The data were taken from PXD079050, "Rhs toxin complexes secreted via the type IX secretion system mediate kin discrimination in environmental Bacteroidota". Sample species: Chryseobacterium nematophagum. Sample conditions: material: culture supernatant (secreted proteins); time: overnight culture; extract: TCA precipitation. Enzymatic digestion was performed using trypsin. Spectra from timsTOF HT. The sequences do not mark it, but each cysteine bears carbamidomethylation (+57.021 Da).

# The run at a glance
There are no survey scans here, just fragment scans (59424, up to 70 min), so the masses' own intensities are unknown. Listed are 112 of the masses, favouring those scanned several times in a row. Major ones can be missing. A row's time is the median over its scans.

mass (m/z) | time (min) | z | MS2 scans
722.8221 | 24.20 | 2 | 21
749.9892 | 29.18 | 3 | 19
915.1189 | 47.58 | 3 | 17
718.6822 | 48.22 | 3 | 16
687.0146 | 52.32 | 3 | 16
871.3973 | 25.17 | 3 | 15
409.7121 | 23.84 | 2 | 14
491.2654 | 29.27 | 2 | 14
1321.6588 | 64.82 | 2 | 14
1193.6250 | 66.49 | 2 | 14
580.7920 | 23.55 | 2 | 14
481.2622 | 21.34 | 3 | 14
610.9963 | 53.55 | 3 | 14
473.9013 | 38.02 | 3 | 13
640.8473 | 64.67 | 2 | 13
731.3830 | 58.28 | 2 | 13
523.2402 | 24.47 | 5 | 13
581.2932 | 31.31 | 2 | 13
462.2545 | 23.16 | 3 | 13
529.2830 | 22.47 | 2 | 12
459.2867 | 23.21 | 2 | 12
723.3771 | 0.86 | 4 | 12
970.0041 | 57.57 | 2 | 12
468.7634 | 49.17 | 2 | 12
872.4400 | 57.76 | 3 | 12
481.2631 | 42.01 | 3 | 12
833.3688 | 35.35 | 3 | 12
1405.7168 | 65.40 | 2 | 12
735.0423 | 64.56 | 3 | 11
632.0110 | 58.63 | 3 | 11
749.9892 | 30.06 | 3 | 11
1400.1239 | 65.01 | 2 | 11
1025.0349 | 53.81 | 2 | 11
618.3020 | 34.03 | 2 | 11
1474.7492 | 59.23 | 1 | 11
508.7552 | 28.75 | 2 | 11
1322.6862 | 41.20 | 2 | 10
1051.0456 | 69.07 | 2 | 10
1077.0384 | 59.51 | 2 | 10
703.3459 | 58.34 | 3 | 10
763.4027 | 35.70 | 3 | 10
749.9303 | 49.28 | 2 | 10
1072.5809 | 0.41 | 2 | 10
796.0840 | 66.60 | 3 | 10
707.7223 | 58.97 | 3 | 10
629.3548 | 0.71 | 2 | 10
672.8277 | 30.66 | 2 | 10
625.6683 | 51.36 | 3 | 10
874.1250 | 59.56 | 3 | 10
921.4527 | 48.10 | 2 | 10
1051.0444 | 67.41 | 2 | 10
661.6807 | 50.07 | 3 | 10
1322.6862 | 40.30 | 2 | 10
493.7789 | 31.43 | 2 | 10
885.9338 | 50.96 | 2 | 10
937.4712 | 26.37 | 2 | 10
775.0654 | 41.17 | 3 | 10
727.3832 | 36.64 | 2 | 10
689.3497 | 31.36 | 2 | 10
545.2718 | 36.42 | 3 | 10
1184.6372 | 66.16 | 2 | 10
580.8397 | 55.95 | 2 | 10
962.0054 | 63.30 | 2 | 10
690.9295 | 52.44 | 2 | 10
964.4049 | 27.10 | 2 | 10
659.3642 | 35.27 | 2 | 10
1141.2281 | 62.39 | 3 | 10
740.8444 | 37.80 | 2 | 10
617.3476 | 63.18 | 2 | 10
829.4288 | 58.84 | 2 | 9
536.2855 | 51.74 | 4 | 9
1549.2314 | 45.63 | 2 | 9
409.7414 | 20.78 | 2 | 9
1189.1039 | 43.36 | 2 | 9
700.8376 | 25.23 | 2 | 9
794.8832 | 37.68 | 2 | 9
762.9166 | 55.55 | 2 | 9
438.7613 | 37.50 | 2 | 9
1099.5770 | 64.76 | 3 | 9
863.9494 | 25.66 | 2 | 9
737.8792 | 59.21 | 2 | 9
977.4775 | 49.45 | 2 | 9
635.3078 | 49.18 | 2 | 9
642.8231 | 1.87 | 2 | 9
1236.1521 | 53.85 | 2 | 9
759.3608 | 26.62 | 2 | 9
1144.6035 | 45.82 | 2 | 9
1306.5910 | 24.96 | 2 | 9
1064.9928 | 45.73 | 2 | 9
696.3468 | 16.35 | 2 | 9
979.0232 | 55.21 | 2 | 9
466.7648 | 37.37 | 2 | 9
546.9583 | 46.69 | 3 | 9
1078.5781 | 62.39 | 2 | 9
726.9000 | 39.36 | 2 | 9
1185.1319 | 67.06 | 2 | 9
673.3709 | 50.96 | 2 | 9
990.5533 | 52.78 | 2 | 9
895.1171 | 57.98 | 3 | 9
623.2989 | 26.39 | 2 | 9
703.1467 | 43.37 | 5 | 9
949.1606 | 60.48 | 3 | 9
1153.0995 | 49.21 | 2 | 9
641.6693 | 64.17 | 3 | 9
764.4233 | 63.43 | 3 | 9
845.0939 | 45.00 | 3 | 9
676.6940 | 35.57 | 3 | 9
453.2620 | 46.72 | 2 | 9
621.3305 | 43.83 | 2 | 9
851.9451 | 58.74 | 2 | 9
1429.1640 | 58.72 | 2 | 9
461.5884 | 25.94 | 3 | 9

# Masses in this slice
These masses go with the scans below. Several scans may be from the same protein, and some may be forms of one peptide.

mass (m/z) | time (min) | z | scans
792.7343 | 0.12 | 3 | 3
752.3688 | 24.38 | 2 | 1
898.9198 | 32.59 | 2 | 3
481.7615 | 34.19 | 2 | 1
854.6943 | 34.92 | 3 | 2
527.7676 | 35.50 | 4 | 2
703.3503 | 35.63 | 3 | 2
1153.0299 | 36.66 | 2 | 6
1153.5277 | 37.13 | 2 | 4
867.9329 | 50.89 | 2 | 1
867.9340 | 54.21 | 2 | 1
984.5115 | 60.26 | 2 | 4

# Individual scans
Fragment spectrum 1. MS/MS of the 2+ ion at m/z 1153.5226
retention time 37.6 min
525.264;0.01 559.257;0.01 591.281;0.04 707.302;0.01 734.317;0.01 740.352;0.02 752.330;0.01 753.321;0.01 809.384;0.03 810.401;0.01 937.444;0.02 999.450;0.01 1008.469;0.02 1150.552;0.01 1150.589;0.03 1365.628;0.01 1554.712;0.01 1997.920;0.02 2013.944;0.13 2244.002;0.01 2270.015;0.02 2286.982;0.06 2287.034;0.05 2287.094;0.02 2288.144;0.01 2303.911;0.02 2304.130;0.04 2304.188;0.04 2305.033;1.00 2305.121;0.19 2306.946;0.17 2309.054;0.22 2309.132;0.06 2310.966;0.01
Matches: none found

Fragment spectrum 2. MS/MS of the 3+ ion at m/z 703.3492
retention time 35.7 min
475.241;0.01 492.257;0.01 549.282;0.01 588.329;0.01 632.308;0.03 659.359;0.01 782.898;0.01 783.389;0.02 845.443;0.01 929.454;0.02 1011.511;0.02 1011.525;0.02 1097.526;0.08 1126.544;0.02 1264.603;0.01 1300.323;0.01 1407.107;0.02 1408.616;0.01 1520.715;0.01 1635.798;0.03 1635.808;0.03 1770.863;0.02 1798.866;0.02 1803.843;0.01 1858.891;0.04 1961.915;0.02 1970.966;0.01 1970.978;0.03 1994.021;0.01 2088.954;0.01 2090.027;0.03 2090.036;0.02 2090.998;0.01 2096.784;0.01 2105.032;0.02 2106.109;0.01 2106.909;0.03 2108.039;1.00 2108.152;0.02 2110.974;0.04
Matches:
1) HLSHLAWHDPLQEAYYK	99%
From: OmpA family protein (D1632_16260, A0A3M7L582)
Peak identities: b4 at 475.241, b5 at 588.329, y10²⁺ at 632.308, b6 at 659.359, b13²⁺ at 782.898, b7 at 845.443, y15²⁺ at 929.454, y8 at 1011.511, b9 at 1097.526, y9 at 1126.544, y12 at 1520.715, b14 at 1635.798, y14 at 1770.863, b15 at 1798.866, b16 at 1961.915, y16 at 1970.978, precursor at 2108.039

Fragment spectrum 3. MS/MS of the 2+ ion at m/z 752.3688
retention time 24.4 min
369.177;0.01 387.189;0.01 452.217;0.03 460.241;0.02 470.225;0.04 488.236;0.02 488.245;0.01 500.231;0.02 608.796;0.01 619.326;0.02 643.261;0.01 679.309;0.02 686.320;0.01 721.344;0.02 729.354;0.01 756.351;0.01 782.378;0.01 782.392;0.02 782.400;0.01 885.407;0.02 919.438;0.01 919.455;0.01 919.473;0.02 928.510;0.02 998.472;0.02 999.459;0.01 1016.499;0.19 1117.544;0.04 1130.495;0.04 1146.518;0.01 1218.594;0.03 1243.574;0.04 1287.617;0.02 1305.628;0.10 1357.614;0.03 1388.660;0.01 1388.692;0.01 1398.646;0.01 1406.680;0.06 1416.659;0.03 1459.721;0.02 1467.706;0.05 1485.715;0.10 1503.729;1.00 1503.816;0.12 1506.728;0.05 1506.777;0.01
Matches:
1) PTSTTPHYNMLNK	99%
From: OmpA family protein (D1632_16260, A0A3M7L582)
Peak identities: b4-H2O at 369.177, b4 at 387.189, a5 at 460.241, b5-H2O at 470.225, b5 at 488.236, y4-NH3 at 488.245, b9²⁺ at 500.231, y5 at 619.326, b12²⁺ at 679.309, int(PHYNML) at 756.351, y6 at 782.392, b8 at 885.407, y7 at 919.438, b9 at 999.459, y8 at 1016.499, y9 at 1117.544, b10 at 1130.495, y10 at 1218.594, b11 at 1243.574, y11-H2O at 1287.617, y11 at 1305.628, b12 at 1357.614, y12-H2O at 1388.660, y12 at 1406.680, precursor at 1503.729

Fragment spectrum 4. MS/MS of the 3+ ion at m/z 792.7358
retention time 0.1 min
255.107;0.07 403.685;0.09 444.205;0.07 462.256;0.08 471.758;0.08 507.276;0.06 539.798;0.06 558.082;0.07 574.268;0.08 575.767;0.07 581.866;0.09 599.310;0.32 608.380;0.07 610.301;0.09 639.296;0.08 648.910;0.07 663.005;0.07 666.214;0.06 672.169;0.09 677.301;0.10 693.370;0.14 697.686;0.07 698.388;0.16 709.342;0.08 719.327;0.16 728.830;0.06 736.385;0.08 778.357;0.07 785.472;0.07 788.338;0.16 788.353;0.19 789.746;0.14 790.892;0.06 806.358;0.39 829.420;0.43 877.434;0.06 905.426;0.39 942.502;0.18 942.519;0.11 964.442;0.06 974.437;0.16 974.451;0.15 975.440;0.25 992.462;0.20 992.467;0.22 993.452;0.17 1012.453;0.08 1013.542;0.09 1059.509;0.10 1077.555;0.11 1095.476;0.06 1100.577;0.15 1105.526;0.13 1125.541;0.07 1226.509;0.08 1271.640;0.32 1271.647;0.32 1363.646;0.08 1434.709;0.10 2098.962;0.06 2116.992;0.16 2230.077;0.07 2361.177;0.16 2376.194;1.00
Matches:
1) RFNDWSVSIGGGSALMVHSDLK	99%
From: OmpA family protein (D1632_16260, A0A3M7L582)
Peak identities: b6²⁺ at 403.685, b7-H2O²⁺ at 444.205, y4 at 462.256, y8²⁺ at 471.758, y9²⁺ at 507.276, y5 at 599.310, b11²⁺ at 610.301, y6 at 698.388, b5 at 719.327, y15²⁺ at 736.385, b6-H2O at 788.353, b6 at 806.358, y7 at 829.420, a7 at 877.434, b7 at 905.426, y8 at 942.502, b8-H2O at 974.451, b8-NH3 at 975.440, b8 at 992.462, b19-H2O²⁺ at 992.467, y9 at 1013.542, a9 at 1077.555, y10 at 1100.577, b9 at 1105.526, y13 at 1271.640, b13 at 1363.646, b20-H2O at 2098.962, b20 at 2116.992, b21 at 2230.077

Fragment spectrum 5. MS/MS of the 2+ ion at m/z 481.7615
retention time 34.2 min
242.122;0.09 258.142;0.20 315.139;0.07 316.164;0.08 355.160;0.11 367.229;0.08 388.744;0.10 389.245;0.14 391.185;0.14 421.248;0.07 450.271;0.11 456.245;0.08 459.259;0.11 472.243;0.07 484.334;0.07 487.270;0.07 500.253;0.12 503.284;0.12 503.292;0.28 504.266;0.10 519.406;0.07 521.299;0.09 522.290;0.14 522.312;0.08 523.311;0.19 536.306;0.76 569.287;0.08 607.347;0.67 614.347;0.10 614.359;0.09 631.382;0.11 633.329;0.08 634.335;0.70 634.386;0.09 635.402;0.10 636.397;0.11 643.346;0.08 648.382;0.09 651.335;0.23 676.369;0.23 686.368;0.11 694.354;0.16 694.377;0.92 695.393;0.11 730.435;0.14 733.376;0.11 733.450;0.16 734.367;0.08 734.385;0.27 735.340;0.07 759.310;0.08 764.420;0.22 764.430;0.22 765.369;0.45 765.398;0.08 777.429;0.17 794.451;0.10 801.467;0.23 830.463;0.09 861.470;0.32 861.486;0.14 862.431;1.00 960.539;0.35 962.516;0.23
Matches:
1) TPLFIDQ(+0.98)K	80%
2) another sequence or form	20%
From: OmpA family protein (D1632_16260, A0A3M7L582), if the peptide is right
Peak identities: y3 at 391.185, b4 at 459.259, y4 at 504.266, y5-H2O at 633.329, y5 at 651.335, y6 at 764.420, y7 at 861.470, precursor at 962.516

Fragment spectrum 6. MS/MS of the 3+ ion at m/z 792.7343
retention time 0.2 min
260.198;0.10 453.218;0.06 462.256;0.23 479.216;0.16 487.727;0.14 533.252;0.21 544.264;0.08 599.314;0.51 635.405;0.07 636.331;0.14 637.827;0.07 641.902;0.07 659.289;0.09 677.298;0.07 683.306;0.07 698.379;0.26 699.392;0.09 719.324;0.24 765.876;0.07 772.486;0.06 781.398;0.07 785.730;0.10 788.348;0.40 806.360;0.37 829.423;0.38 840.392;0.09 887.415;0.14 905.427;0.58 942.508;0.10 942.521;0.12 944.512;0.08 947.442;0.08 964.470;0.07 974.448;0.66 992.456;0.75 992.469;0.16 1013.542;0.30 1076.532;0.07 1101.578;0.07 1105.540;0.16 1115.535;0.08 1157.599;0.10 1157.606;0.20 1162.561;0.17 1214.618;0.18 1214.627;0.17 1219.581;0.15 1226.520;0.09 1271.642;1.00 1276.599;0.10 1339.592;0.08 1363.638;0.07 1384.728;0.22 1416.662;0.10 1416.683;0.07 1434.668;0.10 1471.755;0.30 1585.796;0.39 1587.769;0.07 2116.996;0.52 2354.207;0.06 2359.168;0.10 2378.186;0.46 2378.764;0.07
Same precursor as scan 4 and at about the same time. The peaks in common include scan 4's b20, y4, y5, y6, y7, y8, y9 and y13.
Matches:
1) RFNDWSVSIGGGSALMVHSDLK	99%
From: OmpA family protein (D1632_16260, A0A3M7L582)
Peak identities: y2 at 260.198, b7²⁺ at 453.218, y4 at 462.256, b8-H2O²⁺ at 487.727, b4 at 533.252, b9-H2O²⁺ at 544.264, y5 at 599.314, y13²⁺ at 636.331, y6 at 698.379, b5 at 719.324, b15-NH3²⁺ at 765.876, b6-H2O at 788.348, b6 at 806.360, y7 at 829.423, b7-H2O at 887.415, b7 at 905.427, y8 at 942.508, b8-H2O at 974.448, b8 at 992.456, b19-H2O²⁺ at 992.469, y9 at 1013.542, b9 at 1105.540, b21²⁺ at 1115.535, y11 at 1157.599, b10 at 1162.561, y12 at 1214.618, b11 at 1219.581, y13 at 1271.642, b12 at 1276.599, b13 at 1363.638, y14 at 1384.728, b14-H2O at 1416.662, b14 at 1434.668, y15 at 1471.755, b20 at 2116.996

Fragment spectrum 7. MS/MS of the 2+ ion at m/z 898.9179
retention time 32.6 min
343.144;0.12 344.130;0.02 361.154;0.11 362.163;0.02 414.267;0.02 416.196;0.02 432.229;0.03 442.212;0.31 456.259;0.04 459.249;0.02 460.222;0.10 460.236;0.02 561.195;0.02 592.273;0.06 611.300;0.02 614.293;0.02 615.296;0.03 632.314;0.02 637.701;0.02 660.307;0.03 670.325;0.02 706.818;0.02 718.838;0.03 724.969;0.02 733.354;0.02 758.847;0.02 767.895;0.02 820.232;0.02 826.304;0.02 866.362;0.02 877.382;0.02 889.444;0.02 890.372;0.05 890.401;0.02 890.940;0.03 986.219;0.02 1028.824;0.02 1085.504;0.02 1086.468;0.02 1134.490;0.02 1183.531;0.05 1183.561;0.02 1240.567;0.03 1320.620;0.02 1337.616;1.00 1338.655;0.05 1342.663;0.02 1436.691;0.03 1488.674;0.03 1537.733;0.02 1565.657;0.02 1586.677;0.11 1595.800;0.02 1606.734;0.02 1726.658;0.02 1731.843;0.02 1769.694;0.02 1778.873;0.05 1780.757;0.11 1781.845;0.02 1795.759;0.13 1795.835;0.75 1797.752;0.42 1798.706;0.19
Matches:
1) CVTVPGPPENN(+0.98)GCPIGK	65%
2) CVTVPGPPEN(+0.98)NGCPIGK	10%
3) another sequence or form	25%
The peaks do not settle the modification site.
From: OmpA family protein (D1632_16260, A0A3M7L582), if the peptide is right
Peak identities under the best match: b3-H2O at 343.144, b3 at 361.154, y4 at 414.267, a4 at 432.229, b4-H2O at 442.212, b4 at 460.222, y11²⁺ at 592.273, b6 at 614.293, y13-H2O²⁺ at 660.307, y14²⁺ at 718.838, precursor-NH3²⁺ at 890.401, y10 at 1086.468, y11 at 1183.531, y12 at 1240.567, y13 at 1337.616, y14 at 1436.691, y15 at 1537.733

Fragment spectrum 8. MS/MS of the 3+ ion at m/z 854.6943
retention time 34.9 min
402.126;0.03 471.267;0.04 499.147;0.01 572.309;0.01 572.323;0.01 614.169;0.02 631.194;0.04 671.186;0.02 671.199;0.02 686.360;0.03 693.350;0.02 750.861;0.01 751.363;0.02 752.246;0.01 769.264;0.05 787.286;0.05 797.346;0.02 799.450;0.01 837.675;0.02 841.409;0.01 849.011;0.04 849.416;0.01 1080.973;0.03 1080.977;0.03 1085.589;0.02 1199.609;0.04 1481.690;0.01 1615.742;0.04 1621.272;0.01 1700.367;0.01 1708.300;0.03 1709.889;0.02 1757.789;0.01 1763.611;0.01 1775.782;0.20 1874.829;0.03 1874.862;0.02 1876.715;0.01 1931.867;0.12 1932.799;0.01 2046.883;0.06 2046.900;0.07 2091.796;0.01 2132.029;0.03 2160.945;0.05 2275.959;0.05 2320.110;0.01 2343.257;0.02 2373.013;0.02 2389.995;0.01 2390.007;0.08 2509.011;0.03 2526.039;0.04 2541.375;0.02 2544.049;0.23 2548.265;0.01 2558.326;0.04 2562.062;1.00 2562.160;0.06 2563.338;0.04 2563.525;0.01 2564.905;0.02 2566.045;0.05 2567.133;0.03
Matches:
1) GDNDNDGVCDDWDRELNTPAGAR	99%
From: OmpA family protein (D1632_16260, A0A3M7L582)
Peak identities: b4 at 402.126, y5 at 471.267, b5-NH3 at 499.147, y6 at 572.309, b6-NH3 at 614.169, b6 at 631.194, b7-NH3 at 671.186, y7 at 686.360, y12²⁺ at 693.350, y13²⁺ at 750.861, y13²⁺+i at 751.363, b8-H2O at 769.264, b8 at 787.286, y21³⁺ at 797.346, y8 at 799.450, precursor-NH3³⁺ at 849.011, y19²⁺ at 1080.973, y11 at 1199.609, y14 at 1615.742, y15-H2O at 1757.789, b15 at 1763.611, y15 at 1775.782, y16 at 1874.829, b16 at 1876.715, y17 at 1931.867, y18 at 2046.900, b18 at 2091.796, y19 at 2160.945, y20 at 2275.959, y21-NH3 at 2373.013, y21 at 2390.007, precursor at 2562.062

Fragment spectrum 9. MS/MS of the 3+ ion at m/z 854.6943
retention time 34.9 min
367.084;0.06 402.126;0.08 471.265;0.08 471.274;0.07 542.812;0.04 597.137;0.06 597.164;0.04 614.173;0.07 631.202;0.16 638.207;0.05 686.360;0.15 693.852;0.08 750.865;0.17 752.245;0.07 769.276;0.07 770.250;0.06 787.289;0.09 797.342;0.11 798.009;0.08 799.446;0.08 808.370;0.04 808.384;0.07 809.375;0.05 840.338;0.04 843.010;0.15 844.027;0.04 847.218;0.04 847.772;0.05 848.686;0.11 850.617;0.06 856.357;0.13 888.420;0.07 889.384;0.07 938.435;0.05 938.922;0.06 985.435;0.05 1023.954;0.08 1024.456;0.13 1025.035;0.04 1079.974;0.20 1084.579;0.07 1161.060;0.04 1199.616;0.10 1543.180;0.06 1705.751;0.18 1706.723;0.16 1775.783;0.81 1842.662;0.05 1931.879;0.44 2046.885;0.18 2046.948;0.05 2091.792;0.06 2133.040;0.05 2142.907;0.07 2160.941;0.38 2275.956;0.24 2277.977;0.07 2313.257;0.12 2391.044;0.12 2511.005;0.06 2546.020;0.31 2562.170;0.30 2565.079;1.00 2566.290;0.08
The same precursor as scan 8 and at about the same time. Shared peaks include that scan's y11, y13²⁺, y15, y17, y18, y19, y20 and y21³⁺.
Matches:
1) GDNDNDGVCDDWDRELNTPAGAR	99%
From: OmpA family protein (D1632_16260, A0A3M7L582)
Peak identities: b4 at 402.126, y5 at 471.265, b6-NH3 at 614.173, b6 at 631.202, y7 at 686.360, y13²⁺ at 750.865, b8-H2O at 769.276, b8-NH3 at 770.250, b8 at 787.289, y21³⁺ at 797.342, y8 at 799.446, y14²⁺ at 808.370, precursor-H2O³⁺ at 848.686, y18²⁺ at 1023.954, y18²⁺+i at 1024.456, y10 at 1084.579, y11 at 1199.616, y15 at 1775.783, y17 at 1931.879, y18 at 2046.885, b18 at 2091.792, y19-H2O at 2142.907, y19 at 2160.941, y20 at 2275.956

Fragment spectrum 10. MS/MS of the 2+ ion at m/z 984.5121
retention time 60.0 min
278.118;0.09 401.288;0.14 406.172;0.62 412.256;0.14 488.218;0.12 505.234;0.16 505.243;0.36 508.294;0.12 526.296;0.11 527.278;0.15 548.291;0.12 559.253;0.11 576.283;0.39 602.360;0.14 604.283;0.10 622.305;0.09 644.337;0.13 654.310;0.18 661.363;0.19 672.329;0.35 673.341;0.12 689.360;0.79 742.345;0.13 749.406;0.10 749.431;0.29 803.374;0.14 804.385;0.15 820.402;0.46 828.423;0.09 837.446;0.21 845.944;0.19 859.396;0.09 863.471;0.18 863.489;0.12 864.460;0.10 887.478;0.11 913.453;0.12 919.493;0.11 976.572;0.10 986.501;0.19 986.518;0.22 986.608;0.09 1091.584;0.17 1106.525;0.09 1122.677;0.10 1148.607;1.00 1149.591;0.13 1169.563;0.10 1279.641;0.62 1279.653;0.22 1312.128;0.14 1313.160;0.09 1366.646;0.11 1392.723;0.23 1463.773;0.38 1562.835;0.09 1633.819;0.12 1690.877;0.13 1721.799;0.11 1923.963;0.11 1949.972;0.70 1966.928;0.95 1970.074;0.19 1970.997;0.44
Matches:
1) YNQVALMGDINFSNILR	50%
2) YNQVAIMGDINFSNILR	50%
Mass alone cannot separate the I and L versions.
From: OmpA family protein (D1632_16260, A0A3M7L582)
Peak identities under the best match: b2 at 278.118, y3 at 401.288, b3 at 406.172, int(QVAL) at 412.256, b4-NH3 at 488.218, b4 at 505.243, b5-NH3 at 559.253, b5 at 576.283, y5 at 602.360, a6 at 661.363, b6-NH3 at 672.329, b6 at 689.360, y6 at 749.431, b7-NH3 at 803.374, b7 at 820.402, y15-NH3²⁺ at 837.446, y15²⁺ at 845.944, y7 at 863.471, y8 at 976.572, y9 at 1091.584, y10 at 1148.607, y11 at 1279.641, b12 at 1366.646, y12 at 1392.723, y13 at 1463.773, y14 at 1562.835, y15 at 1690.877

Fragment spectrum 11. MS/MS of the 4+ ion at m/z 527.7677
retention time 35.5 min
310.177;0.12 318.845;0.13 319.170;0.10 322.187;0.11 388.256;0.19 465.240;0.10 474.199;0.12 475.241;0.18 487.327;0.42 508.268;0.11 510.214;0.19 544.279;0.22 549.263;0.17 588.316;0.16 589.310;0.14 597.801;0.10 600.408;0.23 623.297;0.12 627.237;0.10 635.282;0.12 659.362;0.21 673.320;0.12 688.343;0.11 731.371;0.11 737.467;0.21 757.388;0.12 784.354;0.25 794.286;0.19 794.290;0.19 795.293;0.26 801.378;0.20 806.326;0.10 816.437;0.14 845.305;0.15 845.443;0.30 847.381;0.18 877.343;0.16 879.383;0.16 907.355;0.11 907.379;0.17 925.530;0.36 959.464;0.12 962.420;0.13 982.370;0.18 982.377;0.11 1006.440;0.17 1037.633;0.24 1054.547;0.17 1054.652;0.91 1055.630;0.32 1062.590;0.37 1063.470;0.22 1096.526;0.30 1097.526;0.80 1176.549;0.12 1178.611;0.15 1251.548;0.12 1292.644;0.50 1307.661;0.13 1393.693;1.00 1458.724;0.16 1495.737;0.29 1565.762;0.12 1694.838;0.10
Same neutral mass as scan 2, in a different charge state and at about the same time. The peaks in common include that scan's b4, b6, b7 and b9.
Matches:
1) HLSHLAWHDPLQEAYYK	99%
From: OmpA family protein (D1632_16260, A0A3M7L582)
Peak identities: y2 at 310.177, int(HLA) at 322.187, b4 at 475.241, int(HLAW) at 508.268, y4 at 544.279, b9²⁺ at 549.263, b10²⁺ at 597.801, y10-H2O²⁺ at 623.297, b6 at 659.362, y5 at 673.320, y6-NH3 at 784.354, y6 at 801.378, b7 at 845.443, b9 at 1097.526, b11 at 1307.661
Likely also present: ALNNLSTTDDHGMHIVGLAK/4 at m/z 527.52, with y4 at 388.256, y5 at 487.327, y6 at 600.408, y7 at 737.467, y9 at 925.530, y10 at 1062.590, y12 at 1292.644, y13 at 1393.693

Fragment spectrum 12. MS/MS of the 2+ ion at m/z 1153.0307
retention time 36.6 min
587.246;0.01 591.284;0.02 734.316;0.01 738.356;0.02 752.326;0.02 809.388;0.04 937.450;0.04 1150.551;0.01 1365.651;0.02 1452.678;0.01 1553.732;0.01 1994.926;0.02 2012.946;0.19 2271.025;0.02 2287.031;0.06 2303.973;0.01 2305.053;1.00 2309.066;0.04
Matches:
1) EYPNTFTSGSANVQAFNNSTR	90%
From: OmpA family protein (D1632_16260, A0A3M7L582)
Peak identities: b5-H2O at 587.246, y5 at 591.284, b6-H2O at 734.316, y6 at 738.356, b6 at 752.326, y7 at 809.388, y8 at 937.450, y10 at 1150.551, y13 at 1365.651, y14 at 1452.678, y15 at 1553.732, y19-H2O at 1994.926, y19 at 2012.946, precursor at 2305.053

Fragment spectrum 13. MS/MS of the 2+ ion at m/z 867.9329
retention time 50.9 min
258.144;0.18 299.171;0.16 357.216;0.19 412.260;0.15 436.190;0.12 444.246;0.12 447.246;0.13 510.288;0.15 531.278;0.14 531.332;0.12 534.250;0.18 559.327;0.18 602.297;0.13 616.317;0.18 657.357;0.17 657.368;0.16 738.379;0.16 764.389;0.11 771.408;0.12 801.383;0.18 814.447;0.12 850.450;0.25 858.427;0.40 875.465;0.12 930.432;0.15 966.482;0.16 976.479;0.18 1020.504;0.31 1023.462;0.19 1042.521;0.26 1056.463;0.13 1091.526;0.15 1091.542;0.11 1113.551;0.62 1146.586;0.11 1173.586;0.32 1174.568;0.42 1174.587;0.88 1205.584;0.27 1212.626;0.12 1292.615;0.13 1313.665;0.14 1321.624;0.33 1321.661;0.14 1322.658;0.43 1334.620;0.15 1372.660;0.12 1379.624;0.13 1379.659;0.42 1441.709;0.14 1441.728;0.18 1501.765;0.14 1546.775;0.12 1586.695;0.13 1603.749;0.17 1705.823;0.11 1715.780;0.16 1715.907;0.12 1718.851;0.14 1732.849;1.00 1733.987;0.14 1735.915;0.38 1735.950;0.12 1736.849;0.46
Matches:
1) TSVLENASADLVVCEK	90%
From: OmpA family protein (D1632_16260, A0A3M7L582)
Peak identities: y2-H2O at 258.144, y3 at 436.190, y5-H2O at 616.317, y9 at 1020.504, y10 at 1091.542, y11 at 1205.584, y12 at 1334.620, b14-H2O at 1441.709, y14 at 1546.775

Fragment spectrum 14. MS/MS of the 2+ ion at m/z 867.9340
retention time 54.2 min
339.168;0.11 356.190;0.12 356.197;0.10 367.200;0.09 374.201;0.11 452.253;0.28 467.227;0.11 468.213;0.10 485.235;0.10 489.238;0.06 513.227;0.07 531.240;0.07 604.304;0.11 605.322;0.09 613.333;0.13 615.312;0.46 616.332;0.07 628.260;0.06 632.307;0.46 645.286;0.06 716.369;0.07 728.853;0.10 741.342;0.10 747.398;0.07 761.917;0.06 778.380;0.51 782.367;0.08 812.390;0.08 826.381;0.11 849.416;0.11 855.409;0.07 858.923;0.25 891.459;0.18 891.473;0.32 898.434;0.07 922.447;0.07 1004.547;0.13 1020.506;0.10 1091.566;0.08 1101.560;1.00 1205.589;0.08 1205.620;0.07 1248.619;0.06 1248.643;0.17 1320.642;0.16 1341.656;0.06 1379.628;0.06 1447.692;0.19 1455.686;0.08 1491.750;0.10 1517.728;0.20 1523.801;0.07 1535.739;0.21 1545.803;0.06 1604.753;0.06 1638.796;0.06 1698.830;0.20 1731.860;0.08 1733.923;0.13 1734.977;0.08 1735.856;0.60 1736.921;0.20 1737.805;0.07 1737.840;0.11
Matches:
1) TSVLENASADLVVCEK	90%
From: OmpA family protein (D1632_16260, A0A3M7L582)
Peak identities: y6 at 747.398, b9-H2O at 855.409, precursor-H2O²⁺ at 858.923, y9 at 1020.506, b11 at 1101.560, y11 at 1205.589, y13 at 1447.692
Likely also present: LSSQDNSILYYFTGK/2 at m/z 868.43, with y4 at 452.253, b5 at 531.240, y5 at 615.312, b6 at 645.286, y6 at 778.380, y7 at 891.459, y8 at 1004.547, y10 at 1205.620, y11 at 1320.642, y13 at 1535.739

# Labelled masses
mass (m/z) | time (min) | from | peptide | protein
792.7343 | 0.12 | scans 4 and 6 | RFNDWSVSIGGGSALMVHSDLK | OmpA family protein (A0A3M7L582)
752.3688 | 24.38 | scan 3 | PTSTTPHYNMLNK | OmpA family protein (A0A3M7L582)
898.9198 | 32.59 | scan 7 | CVTVPGPPENN(+0.98)GCPIGK (uncertain) | OmpA family protein (A0A3M7L582), if the peptide is right
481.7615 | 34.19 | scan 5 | TPLFIDQ(+0.98)K (uncertain) | OmpA family protein (A0A3M7L582), if the peptide is right
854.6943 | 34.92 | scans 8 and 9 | GDNDNDGVCDDWDRELNTPAGAR | OmpA family protein (A0A3M7L582)
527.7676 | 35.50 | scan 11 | HLSHLAWHDPLQEAYYK | OmpA family protein (A0A3M7L582)
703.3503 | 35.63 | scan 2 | HLSHLAWHDPLQEAYYK | OmpA family protein (A0A3M7L582)
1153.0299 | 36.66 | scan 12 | EYPNTFTSGSANVQAFNNSTR | OmpA family protein (A0A3M7L582)
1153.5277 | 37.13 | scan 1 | unassigned | -
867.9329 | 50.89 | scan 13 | TSVLENASADLVVCEK | OmpA family protein (A0A3M7L582)
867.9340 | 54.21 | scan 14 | TSVLENASADLVVCEK | OmpA family protein (A0A3M7L582)
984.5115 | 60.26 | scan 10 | YNQVALMGDINFSNILR (I or L uncertain) | OmpA family protein (A0A3M7L582)

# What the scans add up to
- Scans 2, 3, 4, 6, 8, 9, 10, 11, 12, 13 and 14: 7 peptides of OmpA family protein (D1632_16260, A0A3M7L582). These scans cover residues 28-70, 129-145, 245-257 and 277-332 of its 370 residues. Scans 5 and 7 may belong here too.